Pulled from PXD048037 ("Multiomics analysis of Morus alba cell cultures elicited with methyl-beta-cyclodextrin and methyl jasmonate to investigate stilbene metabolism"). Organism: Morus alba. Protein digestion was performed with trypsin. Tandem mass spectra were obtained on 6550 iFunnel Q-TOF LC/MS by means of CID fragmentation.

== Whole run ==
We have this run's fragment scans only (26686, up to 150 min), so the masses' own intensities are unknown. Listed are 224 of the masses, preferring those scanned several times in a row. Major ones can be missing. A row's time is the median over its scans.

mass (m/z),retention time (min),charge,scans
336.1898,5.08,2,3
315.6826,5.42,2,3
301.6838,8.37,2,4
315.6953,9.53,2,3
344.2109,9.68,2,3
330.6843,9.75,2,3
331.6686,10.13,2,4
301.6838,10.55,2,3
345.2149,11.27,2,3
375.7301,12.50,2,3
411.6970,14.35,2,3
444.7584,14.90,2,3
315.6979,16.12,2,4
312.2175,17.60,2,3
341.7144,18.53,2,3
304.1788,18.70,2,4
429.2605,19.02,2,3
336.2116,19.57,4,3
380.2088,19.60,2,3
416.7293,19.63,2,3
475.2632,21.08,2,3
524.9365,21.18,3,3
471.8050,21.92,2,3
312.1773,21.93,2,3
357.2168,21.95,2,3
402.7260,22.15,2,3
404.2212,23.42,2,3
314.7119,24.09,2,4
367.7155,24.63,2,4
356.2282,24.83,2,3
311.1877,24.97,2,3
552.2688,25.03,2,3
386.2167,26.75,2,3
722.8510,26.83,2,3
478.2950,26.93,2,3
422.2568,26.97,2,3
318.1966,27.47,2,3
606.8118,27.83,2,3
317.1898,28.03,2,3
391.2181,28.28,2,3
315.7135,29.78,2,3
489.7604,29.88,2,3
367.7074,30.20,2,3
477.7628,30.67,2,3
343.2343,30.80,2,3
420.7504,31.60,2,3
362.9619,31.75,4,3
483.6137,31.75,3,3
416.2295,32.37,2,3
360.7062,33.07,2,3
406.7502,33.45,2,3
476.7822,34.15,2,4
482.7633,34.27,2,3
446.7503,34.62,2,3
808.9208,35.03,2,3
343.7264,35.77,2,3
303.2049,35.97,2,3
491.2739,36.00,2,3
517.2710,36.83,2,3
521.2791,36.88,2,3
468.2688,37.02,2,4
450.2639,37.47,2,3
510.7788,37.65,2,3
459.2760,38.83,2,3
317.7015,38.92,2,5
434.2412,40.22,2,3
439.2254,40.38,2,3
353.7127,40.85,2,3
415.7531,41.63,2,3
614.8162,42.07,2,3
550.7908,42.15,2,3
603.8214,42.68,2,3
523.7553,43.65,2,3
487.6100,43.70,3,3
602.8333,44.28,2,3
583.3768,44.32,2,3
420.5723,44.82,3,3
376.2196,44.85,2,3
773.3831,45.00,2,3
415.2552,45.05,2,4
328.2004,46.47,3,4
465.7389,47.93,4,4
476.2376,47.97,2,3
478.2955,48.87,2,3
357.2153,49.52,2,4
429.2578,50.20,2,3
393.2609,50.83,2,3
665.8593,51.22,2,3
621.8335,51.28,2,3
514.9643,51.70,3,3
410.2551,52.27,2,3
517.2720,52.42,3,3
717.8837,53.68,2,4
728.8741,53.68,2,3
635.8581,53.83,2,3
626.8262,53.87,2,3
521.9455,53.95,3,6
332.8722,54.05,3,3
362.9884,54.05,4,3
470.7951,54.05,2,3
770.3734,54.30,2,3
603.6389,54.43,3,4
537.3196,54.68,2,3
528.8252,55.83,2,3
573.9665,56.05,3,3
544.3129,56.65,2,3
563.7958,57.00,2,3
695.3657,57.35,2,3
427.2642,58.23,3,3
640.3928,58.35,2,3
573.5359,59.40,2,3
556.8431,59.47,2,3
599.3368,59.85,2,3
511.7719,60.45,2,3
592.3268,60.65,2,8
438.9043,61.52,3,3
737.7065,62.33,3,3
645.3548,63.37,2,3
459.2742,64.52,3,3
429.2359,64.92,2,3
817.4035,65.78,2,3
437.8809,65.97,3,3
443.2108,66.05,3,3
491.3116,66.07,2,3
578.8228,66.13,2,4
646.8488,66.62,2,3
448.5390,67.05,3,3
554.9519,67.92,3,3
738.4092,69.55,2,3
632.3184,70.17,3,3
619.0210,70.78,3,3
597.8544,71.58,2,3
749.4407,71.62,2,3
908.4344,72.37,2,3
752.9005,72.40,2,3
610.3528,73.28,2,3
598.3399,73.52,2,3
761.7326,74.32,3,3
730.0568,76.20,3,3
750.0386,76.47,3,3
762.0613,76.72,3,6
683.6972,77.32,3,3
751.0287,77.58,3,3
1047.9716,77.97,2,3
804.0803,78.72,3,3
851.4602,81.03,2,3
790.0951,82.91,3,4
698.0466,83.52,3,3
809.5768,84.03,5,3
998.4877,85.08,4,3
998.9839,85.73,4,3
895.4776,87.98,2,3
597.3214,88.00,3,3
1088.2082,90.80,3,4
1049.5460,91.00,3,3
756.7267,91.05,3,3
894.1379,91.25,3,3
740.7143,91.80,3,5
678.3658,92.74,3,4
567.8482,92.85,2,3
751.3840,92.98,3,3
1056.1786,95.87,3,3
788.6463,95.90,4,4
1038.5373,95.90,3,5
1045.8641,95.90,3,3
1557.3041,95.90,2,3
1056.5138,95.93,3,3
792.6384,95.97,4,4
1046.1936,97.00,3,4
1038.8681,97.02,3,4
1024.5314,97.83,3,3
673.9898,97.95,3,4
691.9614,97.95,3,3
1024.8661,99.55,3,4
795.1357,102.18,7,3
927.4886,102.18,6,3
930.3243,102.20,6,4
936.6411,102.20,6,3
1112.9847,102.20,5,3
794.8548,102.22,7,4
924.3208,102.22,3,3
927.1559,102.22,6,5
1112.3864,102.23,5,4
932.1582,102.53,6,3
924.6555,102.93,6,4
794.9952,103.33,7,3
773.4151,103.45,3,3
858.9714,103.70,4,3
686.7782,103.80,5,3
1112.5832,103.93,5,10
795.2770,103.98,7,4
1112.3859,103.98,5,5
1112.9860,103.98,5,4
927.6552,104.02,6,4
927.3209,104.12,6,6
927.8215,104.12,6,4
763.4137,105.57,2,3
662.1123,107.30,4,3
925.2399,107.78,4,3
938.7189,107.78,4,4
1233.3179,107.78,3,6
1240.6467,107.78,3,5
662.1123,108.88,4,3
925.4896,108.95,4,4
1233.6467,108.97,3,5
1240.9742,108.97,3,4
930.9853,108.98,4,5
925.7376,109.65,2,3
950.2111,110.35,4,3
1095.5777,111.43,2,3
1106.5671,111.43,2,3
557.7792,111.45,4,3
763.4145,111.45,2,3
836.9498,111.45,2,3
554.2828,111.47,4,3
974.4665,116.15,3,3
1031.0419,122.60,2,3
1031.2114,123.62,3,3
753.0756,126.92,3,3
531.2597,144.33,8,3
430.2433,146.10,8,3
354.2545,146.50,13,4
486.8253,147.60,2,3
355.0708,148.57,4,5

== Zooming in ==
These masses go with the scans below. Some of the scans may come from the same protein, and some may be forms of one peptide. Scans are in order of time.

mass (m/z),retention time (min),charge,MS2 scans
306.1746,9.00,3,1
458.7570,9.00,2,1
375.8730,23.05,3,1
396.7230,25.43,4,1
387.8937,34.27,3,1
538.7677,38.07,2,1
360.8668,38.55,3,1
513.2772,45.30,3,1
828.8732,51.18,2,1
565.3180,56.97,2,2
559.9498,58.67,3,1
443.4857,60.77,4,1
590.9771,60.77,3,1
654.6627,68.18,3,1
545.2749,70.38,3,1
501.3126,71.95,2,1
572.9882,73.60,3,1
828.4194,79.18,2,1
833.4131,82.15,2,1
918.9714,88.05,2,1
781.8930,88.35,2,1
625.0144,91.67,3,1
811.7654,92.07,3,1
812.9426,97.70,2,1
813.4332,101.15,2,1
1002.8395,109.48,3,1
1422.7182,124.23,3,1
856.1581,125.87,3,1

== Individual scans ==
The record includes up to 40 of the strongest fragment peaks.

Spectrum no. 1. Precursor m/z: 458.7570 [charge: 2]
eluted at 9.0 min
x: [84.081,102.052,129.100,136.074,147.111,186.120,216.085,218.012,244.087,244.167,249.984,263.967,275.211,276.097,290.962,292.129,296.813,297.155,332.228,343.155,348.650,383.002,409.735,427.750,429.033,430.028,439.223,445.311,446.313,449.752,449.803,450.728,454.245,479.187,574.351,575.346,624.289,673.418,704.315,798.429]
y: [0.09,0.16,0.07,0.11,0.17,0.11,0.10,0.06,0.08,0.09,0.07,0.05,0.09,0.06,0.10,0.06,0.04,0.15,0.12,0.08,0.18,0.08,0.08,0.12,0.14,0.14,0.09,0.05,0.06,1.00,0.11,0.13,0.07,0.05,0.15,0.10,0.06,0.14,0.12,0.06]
Matches:
1. ENVEIGKK, probability 99%
Interpreted peaks: K-NH3 immonium at 84.081, a1 at 102.052, y1-H2O at 129.100, y1 at 147.111, b2 at 244.087, y2 at 275.211, y3 at 332.228, b3 at 343.155, y4 at 445.311, parent-H2O++ at 449.752, y5 at 574.351, b6-H2O at 624.289, y6 at 673.418

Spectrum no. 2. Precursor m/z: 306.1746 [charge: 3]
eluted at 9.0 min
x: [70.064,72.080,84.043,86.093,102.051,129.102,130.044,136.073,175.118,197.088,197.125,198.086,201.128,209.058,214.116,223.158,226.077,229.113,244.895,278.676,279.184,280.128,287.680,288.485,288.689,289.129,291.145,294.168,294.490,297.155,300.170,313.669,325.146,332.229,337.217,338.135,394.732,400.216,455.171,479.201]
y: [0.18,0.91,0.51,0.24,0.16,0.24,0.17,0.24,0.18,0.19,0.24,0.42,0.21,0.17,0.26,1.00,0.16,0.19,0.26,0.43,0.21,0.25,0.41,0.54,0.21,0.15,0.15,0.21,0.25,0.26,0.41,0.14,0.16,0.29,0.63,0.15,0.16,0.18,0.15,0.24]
Matches:
1. ENVEIGKK, probability 85%
Interpreted peaks: V immonium at 72.080, E-H2O immonium at 84.043, y1-H2O at 129.102, y4++ at 223.158, y5-H2O++ at 278.676, y5++ at 287.680, parent-H2O+++ at 300.170, b3-H2O at 325.146, y3 at 332.229, y6++ at 337.217, b4-NH3 at 455.171

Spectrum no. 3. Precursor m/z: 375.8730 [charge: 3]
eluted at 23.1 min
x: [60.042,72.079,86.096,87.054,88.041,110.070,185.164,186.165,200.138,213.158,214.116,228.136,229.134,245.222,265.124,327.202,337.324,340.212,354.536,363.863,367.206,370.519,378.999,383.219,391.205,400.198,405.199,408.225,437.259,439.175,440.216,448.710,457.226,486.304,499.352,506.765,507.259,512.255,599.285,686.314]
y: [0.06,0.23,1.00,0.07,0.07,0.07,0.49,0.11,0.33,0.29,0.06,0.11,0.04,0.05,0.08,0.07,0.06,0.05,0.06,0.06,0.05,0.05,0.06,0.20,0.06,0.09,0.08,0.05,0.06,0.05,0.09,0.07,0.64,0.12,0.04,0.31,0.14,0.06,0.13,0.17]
Matches:
1. IVNLSSEAHR, probability 99%
Interpreted peaks: V immonium at 72.079, L/I immonium at 86.096, N immonium at 87.054, H immonium at 110.070, a2 at 185.164, b2 at 213.158, internal-VN at 214.116, b3 at 327.202, y3 at 383.219, y7-H2O++ at 391.205, y8-NH3++ at 448.710, y8++ at 457.226, y9++ at 506.765, y4 at 512.255, y5 at 599.285, y6 at 686.314

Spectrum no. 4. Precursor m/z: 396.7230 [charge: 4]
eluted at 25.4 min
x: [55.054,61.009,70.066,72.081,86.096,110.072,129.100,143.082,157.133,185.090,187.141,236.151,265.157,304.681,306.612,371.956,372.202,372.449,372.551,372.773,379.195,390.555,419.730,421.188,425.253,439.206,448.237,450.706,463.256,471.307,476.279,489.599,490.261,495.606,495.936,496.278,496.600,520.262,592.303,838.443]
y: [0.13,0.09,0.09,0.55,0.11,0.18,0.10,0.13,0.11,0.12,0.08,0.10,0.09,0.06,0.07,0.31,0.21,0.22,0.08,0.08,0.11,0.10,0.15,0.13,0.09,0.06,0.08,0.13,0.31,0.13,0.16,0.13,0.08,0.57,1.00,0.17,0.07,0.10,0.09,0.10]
Matches:
1. VPDAHIITEHPAKR, probability 90%
Interpreted peaks: P immonium at 70.066, V immonium at 72.081, L/I immonium at 86.096, H immonium at 110.072, y4++ at 236.151, y5++ at 304.681, y13++++ at 371.956, y7++ at 419.730, y12+++ at 463.256, y4 at 471.307, y8++ at 476.279, y13+++ at 495.606, y7 at 838.443

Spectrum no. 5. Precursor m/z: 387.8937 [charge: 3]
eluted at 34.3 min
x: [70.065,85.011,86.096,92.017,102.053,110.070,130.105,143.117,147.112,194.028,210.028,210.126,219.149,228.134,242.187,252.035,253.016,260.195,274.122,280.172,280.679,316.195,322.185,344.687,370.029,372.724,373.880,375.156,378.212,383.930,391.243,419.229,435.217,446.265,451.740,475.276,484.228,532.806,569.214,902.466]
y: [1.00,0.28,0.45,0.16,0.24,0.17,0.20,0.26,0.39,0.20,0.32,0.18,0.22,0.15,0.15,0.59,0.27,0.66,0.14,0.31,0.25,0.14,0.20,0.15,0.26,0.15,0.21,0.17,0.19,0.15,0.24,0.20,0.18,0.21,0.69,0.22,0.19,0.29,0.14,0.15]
Matches:
1. PAIHPATVDLK, probability 90%
Interpreted peaks: P immonium at 70.065, L/I immonium at 86.096, H immonium at 110.070, y1 at 147.112, y2-H2O at 242.187, y2 at 260.195, internal-AIH at 322.185, b7++ at 344.687, b9++ at 451.740, y10++ at 532.806, b9 at 902.466

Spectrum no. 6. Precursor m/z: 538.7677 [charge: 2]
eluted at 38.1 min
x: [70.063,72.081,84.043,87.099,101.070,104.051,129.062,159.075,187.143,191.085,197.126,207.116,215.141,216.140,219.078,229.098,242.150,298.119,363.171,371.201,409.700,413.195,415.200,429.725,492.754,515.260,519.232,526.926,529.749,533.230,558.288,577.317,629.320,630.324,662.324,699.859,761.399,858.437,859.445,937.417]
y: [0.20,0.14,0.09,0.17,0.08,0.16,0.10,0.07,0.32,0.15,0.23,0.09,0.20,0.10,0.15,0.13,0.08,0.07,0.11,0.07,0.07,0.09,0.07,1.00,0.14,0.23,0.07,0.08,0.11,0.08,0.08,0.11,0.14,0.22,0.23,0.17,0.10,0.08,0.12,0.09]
Matches:
1. MSPVFPENR, probability 98%
Interpreted peaks: P immonium at 70.063, V immonium at 72.081, E-H2O immonium at 84.043, M immonium at 104.051, a2 at 191.085, internal-PV at 197.126, b2 at 219.078, b3-H2O at 298.119, b4 at 415.200, y7++ at 429.725, y4 at 515.260, parent-H2O++ at 529.749, y5 at 662.324, y6 at 761.399, y7 at 858.437

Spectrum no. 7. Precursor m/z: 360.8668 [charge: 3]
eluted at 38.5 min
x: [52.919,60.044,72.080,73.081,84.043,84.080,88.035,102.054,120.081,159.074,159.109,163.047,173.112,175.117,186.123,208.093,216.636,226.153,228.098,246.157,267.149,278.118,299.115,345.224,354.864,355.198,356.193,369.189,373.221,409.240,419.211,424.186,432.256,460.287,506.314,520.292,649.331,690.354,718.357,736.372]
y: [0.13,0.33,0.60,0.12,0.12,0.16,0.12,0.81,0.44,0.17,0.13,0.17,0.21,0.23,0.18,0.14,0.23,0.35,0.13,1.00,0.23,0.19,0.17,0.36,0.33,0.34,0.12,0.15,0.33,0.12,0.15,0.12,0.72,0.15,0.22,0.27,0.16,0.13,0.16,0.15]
Matches:
1. KDIYESGLR, probability 30%
2. FDLKGSSLGR picked at isotope +1, probability 5%
More than one sequence is compatible with the scan.
Interpreted peaks for the leading candidate: S immonium at 60.044, K-NH3 immonium at 84.080, E immonium at 102.054, y1 at 175.117, y4++ at 216.636, y3 at 345.224, parent-H2O+++ at 354.864, parent-H2O+++ isotope at 355.198, y4 at 432.256, b5 at 649.331

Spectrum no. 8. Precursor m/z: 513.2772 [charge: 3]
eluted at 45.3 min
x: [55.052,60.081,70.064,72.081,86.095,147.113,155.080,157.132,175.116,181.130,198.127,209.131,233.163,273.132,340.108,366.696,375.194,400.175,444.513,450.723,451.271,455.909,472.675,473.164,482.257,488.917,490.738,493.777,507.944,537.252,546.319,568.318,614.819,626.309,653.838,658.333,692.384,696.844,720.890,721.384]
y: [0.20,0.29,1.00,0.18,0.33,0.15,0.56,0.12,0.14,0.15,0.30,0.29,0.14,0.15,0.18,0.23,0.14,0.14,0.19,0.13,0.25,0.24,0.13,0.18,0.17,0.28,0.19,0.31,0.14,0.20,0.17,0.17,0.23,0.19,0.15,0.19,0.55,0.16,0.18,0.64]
Matches:
1. PGPGDKPMIVVHYK, probability 30%
Interpreted peaks: P immonium at 70.064, V immonium at 72.081, L/I immonium at 86.095, y1 at 147.113, b2 at 155.080, y8++ at 493.777, b12++ at 614.819, y12++ at 692.384, y13++ at 720.890

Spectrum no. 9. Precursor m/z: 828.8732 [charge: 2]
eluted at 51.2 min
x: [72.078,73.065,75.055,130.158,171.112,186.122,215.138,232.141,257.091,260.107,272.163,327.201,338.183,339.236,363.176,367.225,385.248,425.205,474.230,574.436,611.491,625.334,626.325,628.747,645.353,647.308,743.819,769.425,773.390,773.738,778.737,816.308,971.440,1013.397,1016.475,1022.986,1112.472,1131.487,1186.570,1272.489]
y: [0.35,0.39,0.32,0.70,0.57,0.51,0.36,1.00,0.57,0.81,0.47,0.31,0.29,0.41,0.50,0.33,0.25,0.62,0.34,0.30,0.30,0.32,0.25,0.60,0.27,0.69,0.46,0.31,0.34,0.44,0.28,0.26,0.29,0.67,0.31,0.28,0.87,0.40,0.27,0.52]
Matches:
1. AVTLC[Carbamidomethyl]VEDQDYMGR, probability 99%
Interpreted peaks: V immonium at 72.078, b2 at 171.112, y2 at 232.141, b3 at 272.163, y3 at 363.176, b4 at 385.248, b6-H2O at 626.325, y12++ at 743.819, b7 at 773.390, y8 at 1013.397, b9 at 1016.475, y9 at 1112.472, b10 at 1131.487, y10 at 1272.489

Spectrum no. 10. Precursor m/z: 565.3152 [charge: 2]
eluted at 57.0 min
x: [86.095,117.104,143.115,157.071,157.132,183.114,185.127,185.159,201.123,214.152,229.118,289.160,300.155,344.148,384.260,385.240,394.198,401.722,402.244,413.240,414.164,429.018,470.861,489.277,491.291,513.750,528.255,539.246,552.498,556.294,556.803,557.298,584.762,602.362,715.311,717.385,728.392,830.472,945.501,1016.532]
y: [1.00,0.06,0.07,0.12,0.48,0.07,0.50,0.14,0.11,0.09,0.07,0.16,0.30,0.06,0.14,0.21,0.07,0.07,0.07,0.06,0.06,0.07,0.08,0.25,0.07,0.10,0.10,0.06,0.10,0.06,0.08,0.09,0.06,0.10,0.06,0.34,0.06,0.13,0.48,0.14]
Matches:
1. LADLDLSLNR, probability 99%
Interpreted peaks: L/I immonium at 86.095, a2 at 157.132, internal-LS-H2O at 183.114, b2 at 185.127, internal-LS at 201.123, internal-DL at 229.118, y2 at 289.160, b3 at 300.155, y3 at 402.244, b4 at 413.240, y4 at 489.277, parent-NH3++ at 556.803, y5 at 602.362, y6 at 717.385, b7 at 728.392, y7 at 830.472, y8 at 945.501, y9 at 1016.532

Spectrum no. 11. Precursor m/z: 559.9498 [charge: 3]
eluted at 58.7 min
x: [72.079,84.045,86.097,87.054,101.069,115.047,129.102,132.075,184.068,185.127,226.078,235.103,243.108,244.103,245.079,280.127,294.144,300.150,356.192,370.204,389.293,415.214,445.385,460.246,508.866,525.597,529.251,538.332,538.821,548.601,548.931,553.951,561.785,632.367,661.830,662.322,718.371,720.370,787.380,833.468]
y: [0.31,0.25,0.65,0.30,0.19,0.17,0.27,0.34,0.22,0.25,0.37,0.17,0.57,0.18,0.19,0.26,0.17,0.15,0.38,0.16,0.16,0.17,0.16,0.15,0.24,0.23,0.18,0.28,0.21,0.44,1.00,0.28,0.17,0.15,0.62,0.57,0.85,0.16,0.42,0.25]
Matches:
1. NQLAEVDEFEDKLK, probability 90%
Interpreted peaks: V immonium at 72.079, E-H2O immonium at 84.045, L/I immonium at 86.097, a1 at 87.054, y1-H2O at 129.102, b2-NH3 at 226.078, b2 at 243.108, b3 at 356.192, parent-H2O+++ at 553.951, y9++ at 561.785, y5 at 632.367, y11++ at 661.830, y12++ at 718.371

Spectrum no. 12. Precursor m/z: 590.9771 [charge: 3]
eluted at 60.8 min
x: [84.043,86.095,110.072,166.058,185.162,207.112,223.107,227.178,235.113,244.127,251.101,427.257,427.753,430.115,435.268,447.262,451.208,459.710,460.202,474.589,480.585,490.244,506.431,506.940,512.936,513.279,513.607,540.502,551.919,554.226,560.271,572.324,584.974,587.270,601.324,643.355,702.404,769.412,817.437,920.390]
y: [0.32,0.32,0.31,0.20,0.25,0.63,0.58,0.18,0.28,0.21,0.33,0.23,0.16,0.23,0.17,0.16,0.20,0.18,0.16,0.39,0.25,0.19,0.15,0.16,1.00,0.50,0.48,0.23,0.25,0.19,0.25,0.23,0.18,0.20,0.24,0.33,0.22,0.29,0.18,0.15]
Matches:
1. SFPHTYGQPLAHFLR, probability 90%
Interpreted peaks: Q-NH3 immonium at 84.043, L/I immonium at 86.095, H immonium at 110.072, a2 at 207.112, b4++ at 235.113, y7++ at 427.257, y3 at 435.268, b4-H2O at 451.208, b8++ at 459.710, y12+++ at 480.585, y13+++ at 512.936, y4 at 572.324, parent-H2O+++ at 584.974, y10++ at 601.324, y5 at 643.355

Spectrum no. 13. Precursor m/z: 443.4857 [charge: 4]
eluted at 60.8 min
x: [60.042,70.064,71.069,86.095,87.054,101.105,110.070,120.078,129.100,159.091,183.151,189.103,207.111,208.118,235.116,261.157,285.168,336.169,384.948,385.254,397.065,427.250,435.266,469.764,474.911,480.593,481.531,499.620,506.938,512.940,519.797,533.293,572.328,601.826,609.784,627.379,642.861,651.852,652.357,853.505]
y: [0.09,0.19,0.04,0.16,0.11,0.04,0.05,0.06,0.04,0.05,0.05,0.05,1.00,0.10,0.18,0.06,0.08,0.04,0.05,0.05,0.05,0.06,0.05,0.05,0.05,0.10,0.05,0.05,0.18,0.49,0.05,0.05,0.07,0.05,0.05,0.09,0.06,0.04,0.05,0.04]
The same neutral mass as scan 12, at another charge and at about the same time. Shared peaks include that scan's b4++, y3, y4, y7++, y12+++ and y13+++.
Matches:
1. SFPHTYGQPLAHFLR, probability 98%
Interpreted peaks: P immonium at 70.064, P immonium isotope at 71.069, L/I immonium at 86.095, H immonium at 110.070, F immonium at 120.078, a2 at 207.111, b4++ at 235.116, y7+++ at 285.168, internal-PHT at 336.169, y7++ at 427.250, y3 at 435.266, y12+++ at 480.593, y13+++ at 512.940, y9++ at 519.797, y4 at 572.328, y11++ at 651.852, y11++ isotope at 652.357, y7 at 853.505

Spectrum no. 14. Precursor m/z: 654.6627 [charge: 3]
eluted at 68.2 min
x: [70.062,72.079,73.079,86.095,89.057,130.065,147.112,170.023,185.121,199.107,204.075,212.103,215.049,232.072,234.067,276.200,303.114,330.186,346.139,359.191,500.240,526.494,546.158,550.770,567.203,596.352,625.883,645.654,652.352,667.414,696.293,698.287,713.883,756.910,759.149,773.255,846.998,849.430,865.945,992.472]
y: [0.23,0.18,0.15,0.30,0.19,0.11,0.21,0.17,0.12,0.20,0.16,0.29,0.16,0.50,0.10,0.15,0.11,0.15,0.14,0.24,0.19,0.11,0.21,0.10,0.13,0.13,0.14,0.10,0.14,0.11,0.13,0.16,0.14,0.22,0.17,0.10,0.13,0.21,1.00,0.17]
Matches:
1. AC[Carbamidomethyl]AFSEDTHLLLTGGLEK, probability 60%
Interpreted peaks: L/I immonium at 86.095, y2-NH3++ at 130.065, y1 at 147.112, a2 at 204.075, b2 at 232.072, b3 at 303.114, y14++ at 756.910, y16++ at 865.945

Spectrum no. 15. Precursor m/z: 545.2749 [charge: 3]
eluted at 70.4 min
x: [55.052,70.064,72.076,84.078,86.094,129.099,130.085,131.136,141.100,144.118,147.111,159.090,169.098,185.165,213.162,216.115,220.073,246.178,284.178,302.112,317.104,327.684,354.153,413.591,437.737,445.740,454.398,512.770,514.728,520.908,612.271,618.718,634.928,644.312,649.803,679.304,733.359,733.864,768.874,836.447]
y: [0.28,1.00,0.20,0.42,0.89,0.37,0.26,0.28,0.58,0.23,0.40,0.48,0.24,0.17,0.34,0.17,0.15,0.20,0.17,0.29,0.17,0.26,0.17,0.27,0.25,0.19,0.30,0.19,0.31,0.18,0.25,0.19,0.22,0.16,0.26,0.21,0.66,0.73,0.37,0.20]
Matches:
1. PAGWAEWDKDFALK, probability 75%
Interpreted peaks: P immonium at 70.064, L/I immonium at 86.094, y1-NH3 at 130.085, a2 at 141.100, y1 at 147.111, W immonium at 159.090, b2 at 169.098, internal-WD at 302.112, b6 at 612.271, b12-NH3++ at 679.304, y12++ at 733.359, y12++ isotope at 733.864, y13++ at 768.874, y7 at 836.447

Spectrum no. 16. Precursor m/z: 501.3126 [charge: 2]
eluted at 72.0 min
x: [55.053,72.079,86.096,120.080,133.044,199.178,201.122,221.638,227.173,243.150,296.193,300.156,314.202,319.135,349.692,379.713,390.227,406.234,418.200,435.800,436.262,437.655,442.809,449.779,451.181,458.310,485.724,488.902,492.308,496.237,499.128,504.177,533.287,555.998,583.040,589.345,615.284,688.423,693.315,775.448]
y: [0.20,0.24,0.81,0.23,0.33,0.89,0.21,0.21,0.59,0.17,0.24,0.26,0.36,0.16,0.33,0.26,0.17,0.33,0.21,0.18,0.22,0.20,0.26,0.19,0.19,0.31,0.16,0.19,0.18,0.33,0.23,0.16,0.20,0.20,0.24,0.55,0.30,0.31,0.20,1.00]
Matches:
1. LLSVMAVIR, probability 95%
Interpreted peaks: V immonium at 72.079, L/I immonium at 86.096, a2 at 199.178, internal-LS at 201.122, b2 at 227.173, b3-H2O at 296.193, b3 at 314.202, y7-NH3++ at 379.713, y8-NH3++ at 436.262, y4 at 458.310, parent-H2O++ at 492.308, y5 at 589.345, y6 at 688.423, y7 at 775.448

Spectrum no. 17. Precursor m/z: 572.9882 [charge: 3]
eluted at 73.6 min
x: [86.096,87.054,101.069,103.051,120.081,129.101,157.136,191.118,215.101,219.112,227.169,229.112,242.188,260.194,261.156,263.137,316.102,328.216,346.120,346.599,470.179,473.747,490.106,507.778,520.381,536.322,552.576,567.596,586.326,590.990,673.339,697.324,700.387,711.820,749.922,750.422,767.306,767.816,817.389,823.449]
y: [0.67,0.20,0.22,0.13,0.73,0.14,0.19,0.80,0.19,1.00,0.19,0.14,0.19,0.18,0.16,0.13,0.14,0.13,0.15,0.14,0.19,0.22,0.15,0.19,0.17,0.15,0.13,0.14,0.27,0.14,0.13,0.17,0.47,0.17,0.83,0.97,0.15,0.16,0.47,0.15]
Matches:
1. AFVDLILKPSEEDIK, probability 90%
Interpreted peaks: L/I immonium at 86.096, F immonium at 120.081, y1-H2O at 129.101, a2 at 191.118, internal-VD at 215.101, b2 at 219.112, y2 at 260.194, internal-SEE at 346.120, y10++ at 586.326, y12++ at 700.387, y13++ at 749.922, y13++ isotope at 750.422, y7 at 817.389, y14++ at 823.449

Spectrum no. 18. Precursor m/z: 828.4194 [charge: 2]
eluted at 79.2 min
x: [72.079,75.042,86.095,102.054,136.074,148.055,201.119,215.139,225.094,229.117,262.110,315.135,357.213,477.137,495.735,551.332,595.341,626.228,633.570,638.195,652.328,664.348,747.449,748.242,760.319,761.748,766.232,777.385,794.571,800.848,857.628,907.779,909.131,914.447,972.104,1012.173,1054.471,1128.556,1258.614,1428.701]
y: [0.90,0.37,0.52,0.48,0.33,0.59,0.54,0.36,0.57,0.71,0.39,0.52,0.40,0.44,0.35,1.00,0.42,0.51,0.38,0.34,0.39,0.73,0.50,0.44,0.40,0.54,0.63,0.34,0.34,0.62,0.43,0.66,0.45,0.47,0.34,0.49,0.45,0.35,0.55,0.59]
Matches:
1. VEGLETLDYFDNLK, probability 60%
Interpreted peaks: V immonium at 72.079, L/I immonium at 86.095, E immonium at 102.054, Y immonium at 136.074, b2 at 229.117, y3-NH3 at 357.213, y9 at 1128.556

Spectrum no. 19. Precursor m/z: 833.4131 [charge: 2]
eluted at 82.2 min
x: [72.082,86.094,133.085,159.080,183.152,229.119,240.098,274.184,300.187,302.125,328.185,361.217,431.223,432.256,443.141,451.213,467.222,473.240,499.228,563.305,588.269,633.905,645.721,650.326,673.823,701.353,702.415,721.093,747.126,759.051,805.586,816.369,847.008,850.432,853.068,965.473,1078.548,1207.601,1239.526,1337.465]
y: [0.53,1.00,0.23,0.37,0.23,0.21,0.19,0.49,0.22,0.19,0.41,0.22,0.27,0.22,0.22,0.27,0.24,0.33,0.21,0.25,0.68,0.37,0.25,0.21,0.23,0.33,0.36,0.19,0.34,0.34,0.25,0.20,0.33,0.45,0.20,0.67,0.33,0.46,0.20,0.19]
Matches:
1. IDVMELDLSSMASVR, probability 99%
Interpreted peaks: V immonium at 72.082, L/I immonium at 86.094, b2 at 229.119, y2 at 274.184, a3 at 300.187, b3 at 328.185, y3 at 361.217, y4 at 432.256, internal-VMEL at 473.240, y5 at 563.305, b5 at 588.269, y6 at 650.326, b6 at 701.353, b7 at 816.369, y8 at 850.432, y9 at 965.473, y10 at 1078.548, y11 at 1207.601

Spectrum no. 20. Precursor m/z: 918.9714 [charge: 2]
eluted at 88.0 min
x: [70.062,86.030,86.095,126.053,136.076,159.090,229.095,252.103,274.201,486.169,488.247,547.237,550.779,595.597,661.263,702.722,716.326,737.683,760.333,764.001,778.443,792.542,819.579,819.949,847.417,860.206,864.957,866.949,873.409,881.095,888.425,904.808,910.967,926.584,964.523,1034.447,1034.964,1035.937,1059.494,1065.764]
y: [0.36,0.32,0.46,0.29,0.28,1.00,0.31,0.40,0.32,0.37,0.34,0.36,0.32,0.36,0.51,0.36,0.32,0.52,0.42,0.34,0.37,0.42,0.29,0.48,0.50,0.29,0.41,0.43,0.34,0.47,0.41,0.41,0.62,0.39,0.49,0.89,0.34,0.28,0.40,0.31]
Matches:
1. [Gln->pyro-Glu]-QSPGGHNVIWGLYNALK, probability 90%
Interpreted peaks: P immonium at 70.062, L/I immonium at 86.095, Y immonium at 136.076, W immonium at 159.090, b7 at 661.263, b8 at 760.333, y7 at 778.443, y15++ at 819.949, b9 at 873.409, y8 at 964.523, b10 at 1059.494

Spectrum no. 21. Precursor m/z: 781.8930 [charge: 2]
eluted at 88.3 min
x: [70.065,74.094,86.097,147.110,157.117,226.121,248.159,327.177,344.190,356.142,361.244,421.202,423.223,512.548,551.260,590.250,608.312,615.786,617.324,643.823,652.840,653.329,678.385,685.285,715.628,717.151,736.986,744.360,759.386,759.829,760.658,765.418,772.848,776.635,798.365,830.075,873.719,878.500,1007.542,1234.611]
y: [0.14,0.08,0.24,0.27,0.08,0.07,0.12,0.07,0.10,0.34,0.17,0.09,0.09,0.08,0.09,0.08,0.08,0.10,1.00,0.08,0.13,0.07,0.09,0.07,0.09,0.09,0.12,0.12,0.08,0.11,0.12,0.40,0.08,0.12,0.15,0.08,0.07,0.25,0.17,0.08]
Matches:
1. [Gln->pyro-Glu]-QFAPEEISSMVLTK, probability 99%
Interpreted peaks: P immonium at 70.065, L/I immonium at 86.097, y1 at 147.110, y2 at 248.159, internal-PEE at 356.142, y3 at 361.244, y11-H2O++ at 608.312, y11++ at 617.324, y12++ at 652.840, y6 at 678.385, b6 at 685.285, y7 at 765.418, b7 at 798.365, y8 at 878.500, y9 at 1007.542

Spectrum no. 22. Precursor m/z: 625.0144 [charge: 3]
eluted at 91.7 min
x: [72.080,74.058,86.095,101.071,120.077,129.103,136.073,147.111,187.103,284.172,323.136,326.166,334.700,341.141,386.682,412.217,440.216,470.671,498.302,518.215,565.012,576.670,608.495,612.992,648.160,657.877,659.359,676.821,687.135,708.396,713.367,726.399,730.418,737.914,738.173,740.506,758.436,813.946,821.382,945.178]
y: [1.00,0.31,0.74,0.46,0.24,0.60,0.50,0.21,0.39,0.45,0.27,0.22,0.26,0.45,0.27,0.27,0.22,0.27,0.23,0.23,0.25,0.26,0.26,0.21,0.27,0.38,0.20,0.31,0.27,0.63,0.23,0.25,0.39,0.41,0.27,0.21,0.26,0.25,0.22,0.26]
Matches:
1. ETQVTGVYDLVAVLTHK, probability 90%
Interpreted peaks: V immonium at 72.080, L/I immonium at 86.095, Q immonium at 101.071, y1-H2O at 129.103, Y immonium at 136.073, y1 at 147.111, y2 at 284.172, b3-H2O at 341.141, b4-H2O at 440.216, y4 at 498.302, y12++ at 657.877, y13++ at 708.396

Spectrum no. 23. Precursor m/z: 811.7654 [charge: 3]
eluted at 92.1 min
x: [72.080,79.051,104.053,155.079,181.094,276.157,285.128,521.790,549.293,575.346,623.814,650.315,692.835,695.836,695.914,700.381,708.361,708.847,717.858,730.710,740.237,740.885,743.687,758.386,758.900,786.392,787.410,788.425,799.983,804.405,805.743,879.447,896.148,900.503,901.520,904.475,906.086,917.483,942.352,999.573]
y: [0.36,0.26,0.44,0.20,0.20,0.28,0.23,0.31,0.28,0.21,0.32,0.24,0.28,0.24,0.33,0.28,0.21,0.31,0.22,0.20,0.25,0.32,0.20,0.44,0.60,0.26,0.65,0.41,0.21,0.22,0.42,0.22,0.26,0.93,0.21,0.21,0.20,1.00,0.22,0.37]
Matches:
1. FHSVVSFIPTMSTVLSPEVVEK, probability 90%
Interpreted peaks: V immonium at 72.080, M immonium at 104.053, y2 at 276.157, b10-H2O++ at 549.293, b11++ at 623.814, y6 at 700.381, b13-H2O++ at 708.847, b13++ at 717.858, b14-H2O++ at 758.386, y14++ at 758.900, b7-H2O at 786.392, y7 at 787.410, b7 at 804.405, y8 at 900.503, b8 at 917.483, y9 at 999.573

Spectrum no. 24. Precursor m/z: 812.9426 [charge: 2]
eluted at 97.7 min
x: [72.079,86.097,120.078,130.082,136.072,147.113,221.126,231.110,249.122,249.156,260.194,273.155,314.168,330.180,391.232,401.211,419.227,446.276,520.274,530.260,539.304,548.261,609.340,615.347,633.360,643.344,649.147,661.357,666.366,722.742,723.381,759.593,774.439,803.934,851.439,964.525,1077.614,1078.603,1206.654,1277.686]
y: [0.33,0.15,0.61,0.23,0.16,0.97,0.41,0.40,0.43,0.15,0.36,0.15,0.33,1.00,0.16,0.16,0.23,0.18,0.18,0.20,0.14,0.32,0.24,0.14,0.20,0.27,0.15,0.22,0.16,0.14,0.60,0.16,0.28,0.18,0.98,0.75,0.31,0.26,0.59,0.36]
Matches:
1. FTVAELIQGGYWLK, probability 99%
Interpreted peaks: V immonium at 72.079, L/I immonium at 86.097, F immonium at 120.078, y1 at 147.113, a2 at 221.126, b2-H2O at 231.110, b2 at 249.122, y2 at 260.194, b3-H2O at 330.180, a4 at 391.232, b4-H2O at 401.211, b4 at 419.227, y3 at 446.276, a5 at 520.274, b5-H2O at 530.260, y9++ at 539.304, b5 at 548.261, y4 at 609.340, a6 at 633.360, b6-H2O at 643.344, b6 at 661.357, y5 at 666.366, y6 at 723.381, b7 at 774.439, parent-H2O++ at 803.934, y7 at 851.439, y8 at 964.525, y9 at 1077.614, y10 at 1206.654, y11 at 1277.686

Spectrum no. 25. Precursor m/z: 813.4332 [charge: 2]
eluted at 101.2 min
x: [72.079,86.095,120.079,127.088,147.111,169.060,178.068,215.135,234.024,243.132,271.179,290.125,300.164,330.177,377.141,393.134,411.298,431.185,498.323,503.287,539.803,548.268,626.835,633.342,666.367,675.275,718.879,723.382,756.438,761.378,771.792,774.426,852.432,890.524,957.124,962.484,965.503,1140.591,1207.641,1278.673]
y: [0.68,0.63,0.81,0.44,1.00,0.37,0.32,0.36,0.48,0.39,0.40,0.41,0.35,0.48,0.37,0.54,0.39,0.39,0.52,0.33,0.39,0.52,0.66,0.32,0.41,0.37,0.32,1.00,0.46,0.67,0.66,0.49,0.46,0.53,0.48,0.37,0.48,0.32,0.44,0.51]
Against scan 24, this peptide measures about 0.98 Da heavier. The peaks in common include that scan's b5, b7, y1, y5 and y6. Moved by the same mass, divided by the ion's charge: scan 24's y7 to 852.432, y8 to 965.503, y9++ to 539.803, y10 to 1207.641, y11 to 1278.673.
Matches:
1. FTVAELIQ[Deamidated]GGYWLK, probability 99%
Interpreted peaks: V immonium at 72.079, L/I immonium at 86.095, F immonium at 120.079, y1 at 147.111, internal-EL at 243.132, b3-H2O at 330.177, y9++ at 539.803, b5 at 548.268, y5 at 666.367, y6 at 723.382, b7-H2O at 756.438, b7 at 774.426, y7 at 852.432, y8 at 965.503, y10 at 1207.641, y11 at 1278.673

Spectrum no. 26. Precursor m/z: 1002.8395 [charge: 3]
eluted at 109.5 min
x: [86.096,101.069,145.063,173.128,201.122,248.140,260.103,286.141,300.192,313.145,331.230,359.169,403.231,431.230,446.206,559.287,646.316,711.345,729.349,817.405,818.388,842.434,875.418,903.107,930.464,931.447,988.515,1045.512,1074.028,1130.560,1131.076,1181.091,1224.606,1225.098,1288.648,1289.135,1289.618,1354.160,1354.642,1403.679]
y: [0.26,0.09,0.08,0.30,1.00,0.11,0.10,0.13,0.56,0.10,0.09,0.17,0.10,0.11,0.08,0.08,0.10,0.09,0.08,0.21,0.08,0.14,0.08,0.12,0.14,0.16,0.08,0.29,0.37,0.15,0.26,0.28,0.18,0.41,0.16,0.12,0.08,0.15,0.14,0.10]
Matches:
1. TVVMQSTIGDLIDPAGWAEWDKDFALK, probability 90%
Interpreted peaks: L/I immonium at 86.096, Q immonium at 101.069, a2 at 173.128, b2 at 201.122, internal-MQ at 260.103, internal-IGD at 286.141, b3 at 300.192, y3 at 331.230, b4 at 431.230, internal-VMQS at 446.206, b5 at 559.287, b6 at 646.316, b7-H2O at 729.349, y14++ at 817.405, b8-H2O at 842.434, y24+++ at 903.107, y16++ at 931.447, y18++ at 1045.512, y19++ at 1074.028, y20++ at 1130.560, y21++ at 1181.091, y22++ at 1224.606, y22++ isotope at 1225.098, y23++ at 1288.648, y24++ at 1354.160, y25++ at 1403.679

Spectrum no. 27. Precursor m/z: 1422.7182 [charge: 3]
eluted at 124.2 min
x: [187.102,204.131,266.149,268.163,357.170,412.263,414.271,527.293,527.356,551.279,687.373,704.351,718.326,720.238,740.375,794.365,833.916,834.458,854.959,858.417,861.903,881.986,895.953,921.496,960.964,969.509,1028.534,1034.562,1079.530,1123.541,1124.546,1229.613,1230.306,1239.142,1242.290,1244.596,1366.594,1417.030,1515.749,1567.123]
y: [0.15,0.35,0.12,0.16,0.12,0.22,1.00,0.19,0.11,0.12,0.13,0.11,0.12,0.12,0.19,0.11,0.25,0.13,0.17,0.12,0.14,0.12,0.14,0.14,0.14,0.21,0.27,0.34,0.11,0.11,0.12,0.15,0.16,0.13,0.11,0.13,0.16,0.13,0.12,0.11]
Matches:
1. AAIRDPDPVVFLENELLYGESFPVSAEALDSSFC[Carbamidomethyl]LPIGK, probability 90%
Interpreted peaks: y2 at 204.131, internal-PIG at 268.163, b4 at 412.263, y4 at 414.271, b5 at 527.293, y5 at 527.356, y6 at 687.373, b15++ at 833.916, y7 at 834.458, y17++ at 895.953, y8 at 921.496, y18-NH3++ at 960.964, b18++ at 1028.534, b10 at 1034.562, y10 at 1123.541, y10 isotope at 1124.546, b22-H2O++ at 1229.613, parent-NH3+++ at 1417.030, b28++ at 1515.749

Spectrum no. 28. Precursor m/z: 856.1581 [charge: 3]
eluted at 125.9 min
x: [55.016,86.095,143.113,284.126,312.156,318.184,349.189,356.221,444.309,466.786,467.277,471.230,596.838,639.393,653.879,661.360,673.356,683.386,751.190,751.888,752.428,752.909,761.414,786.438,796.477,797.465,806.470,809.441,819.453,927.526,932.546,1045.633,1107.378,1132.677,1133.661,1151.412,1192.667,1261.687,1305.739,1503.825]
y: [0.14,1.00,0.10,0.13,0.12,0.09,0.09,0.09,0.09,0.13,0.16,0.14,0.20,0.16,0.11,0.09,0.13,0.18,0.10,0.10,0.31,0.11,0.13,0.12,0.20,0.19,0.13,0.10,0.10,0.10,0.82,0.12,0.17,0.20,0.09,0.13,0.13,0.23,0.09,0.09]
Matches:
1. YHGVILLPEGLIESIPEVYALLK, probability 90%
Interpreted peaks: L/I immonium at 86.095, internal-PEG at 284.126, b11++ at 596.838, internal-PEVYAL at 673.356, b6 at 683.386, b14-H2O++ at 752.428, b14++ at 761.414, b7 at 796.477, y8 at 932.546, y9 at 1045.633, y10 at 1132.677, y21++ at 1133.661, b11 at 1192.667, y11 at 1261.687, b12 at 1305.739, b14-H2O at 1503.825

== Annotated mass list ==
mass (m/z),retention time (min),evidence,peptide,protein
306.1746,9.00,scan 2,ENVEIGKK,Pectinesterase (W9S4J9)
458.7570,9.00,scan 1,ENVEIGKK,Pectinesterase (W9S4J9)
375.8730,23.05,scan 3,IVNLSSEAHR,Short-chain dehydrogenase TIC 32 (W9QPK6)
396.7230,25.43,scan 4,VPDAHIITEHPAKR,PFP-ALPHA
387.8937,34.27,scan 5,PAIHPATVDLK,PFP-ALPHA
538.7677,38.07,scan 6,MSPVFPENR,Cell division protein FtsZ-2-2-like protein (W9RNX7)
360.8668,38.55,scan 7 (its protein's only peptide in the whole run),KDIYESGLR (only a guess),"Cellulose synthase-like protein G2 (W9RI72), if the peptide is right (rests on one peptide)"
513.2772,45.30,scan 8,PGPGDKPMIVVHYK (only a guess),"Heat shock cognate 70 kDa protein (W9R5S6), if the peptide is right"
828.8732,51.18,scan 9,AVTLC[Carbamidomethyl]VEDQDYMGR,PFP-ALPHA
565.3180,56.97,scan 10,LADLDLSLNR,DNA-damage-repair/toleration protein (W9R010)
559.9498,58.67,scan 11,NQLAEVDEFEDKLK,Heat shock cognate 70 kDa protein (W9R5S6)
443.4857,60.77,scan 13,SFPHTYGQPLAHFLR,PFP-ALPHA
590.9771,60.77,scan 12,SFPHTYGQPLAHFLR,PFP-ALPHA
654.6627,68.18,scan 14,AC[Carbamidomethyl]AFSEDTHLLLTGGLEK (uncertain),"Serine-threonine kinase receptor-associated protein (W9RGZ8), if the peptide is right"
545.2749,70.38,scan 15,PAGWAEWDKDFALK (uncertain),"Pectinesterase (W9S4J9), if the peptide is right"
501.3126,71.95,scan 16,LLSVMAVIR,Protein ROOT HAIR DEFECTIVE 3 homolog (W9S4A8)
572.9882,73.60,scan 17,AFVDLILKPSEEDIK,glucose-6-phosphate 1-epimerase (W9QVI3)
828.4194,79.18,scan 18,VEGLETLDYFDNLK (uncertain),"glucose-6-phosphate 1-epimerase (W9QVI3), if the peptide is right"
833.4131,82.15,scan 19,IDVMELDLSSMASVR,Short-chain dehydrogenase TIC 32 (W9QPK6)
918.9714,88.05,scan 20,[Gln->pyro-Glu]-QSPGGHNVIWGLYNALK,PFP-ALPHA
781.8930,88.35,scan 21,[Gln->pyro-Glu]-QFAPEEISSMVLTK,Heat shock cognate 70 kDa protein (W9R5S6)
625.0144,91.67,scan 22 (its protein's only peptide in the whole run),ETQVTGVYDLVAVLTHK,Ubiquitin carboxyl-terminal hydrolase (W9QFF5) (rests on one peptide)
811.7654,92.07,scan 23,FHSVVSFIPTMSTVLSPEVVEK,"ATP synthase subunit gamma, mitochondrial (W9RZL6)"
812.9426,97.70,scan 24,FTVAELIQGGYWLK,Pectinesterase (W9S4J9)
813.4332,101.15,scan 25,FTVAELIQ[Deamidated]GGYWLK,Pectinesterase (W9S4J9)
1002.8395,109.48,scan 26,TVVMQSTIGDLIDPAGWAEWDKDFALK,Pectinesterase (W9S4J9)
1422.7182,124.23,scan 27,AAIRDPDPVVFLENELLYGESFPVSAEALDSSFC[Carbamidomethyl]LPIGK,Pyruvate dehydrogenase E1 component subunit beta (W9QLC8)
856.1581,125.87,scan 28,YHGVILLPEGLIESIPEVYALLK,PFP-ALPHA

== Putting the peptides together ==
- Scans 1, 2, 24, 25 and 26: 3 peptides of Pectinesterase (L484_012896, W9S4J9, Morus notabilis). These scans cover residues 281-288, 466-492 and 529-542 of its 552 residues. Scan 15 may belong here too.
- Scans 3 and 19: 2 peptides of Short-chain dehydrogenase TIC 32 (L484_024263, W9QPK6, Morus notabilis). These scans cover residues 82-96 and 162-171 of its 320 residues.
- Scans 4, 5, 9, 12, 13, 20 and 28: 6 peptides of Pyrophosphate--fructose 6-phosphate 1-phosphotransferase subunit alpha (PFP-ALPHA, W9QWQ4, Morus notabilis). These scans cover residues 56-70, 75-88, 97-113, 332-354, 519-529 and 566-579 of its 631 residues.
- Scans 11 and 21: 2 peptides of Heat shock cognate 70 kDa protein (L484_018080, W9R5S6, Morus notabilis). These scans cover residues 117-130 and 590-603 of its 650 residues. Scan 8 may belong here too.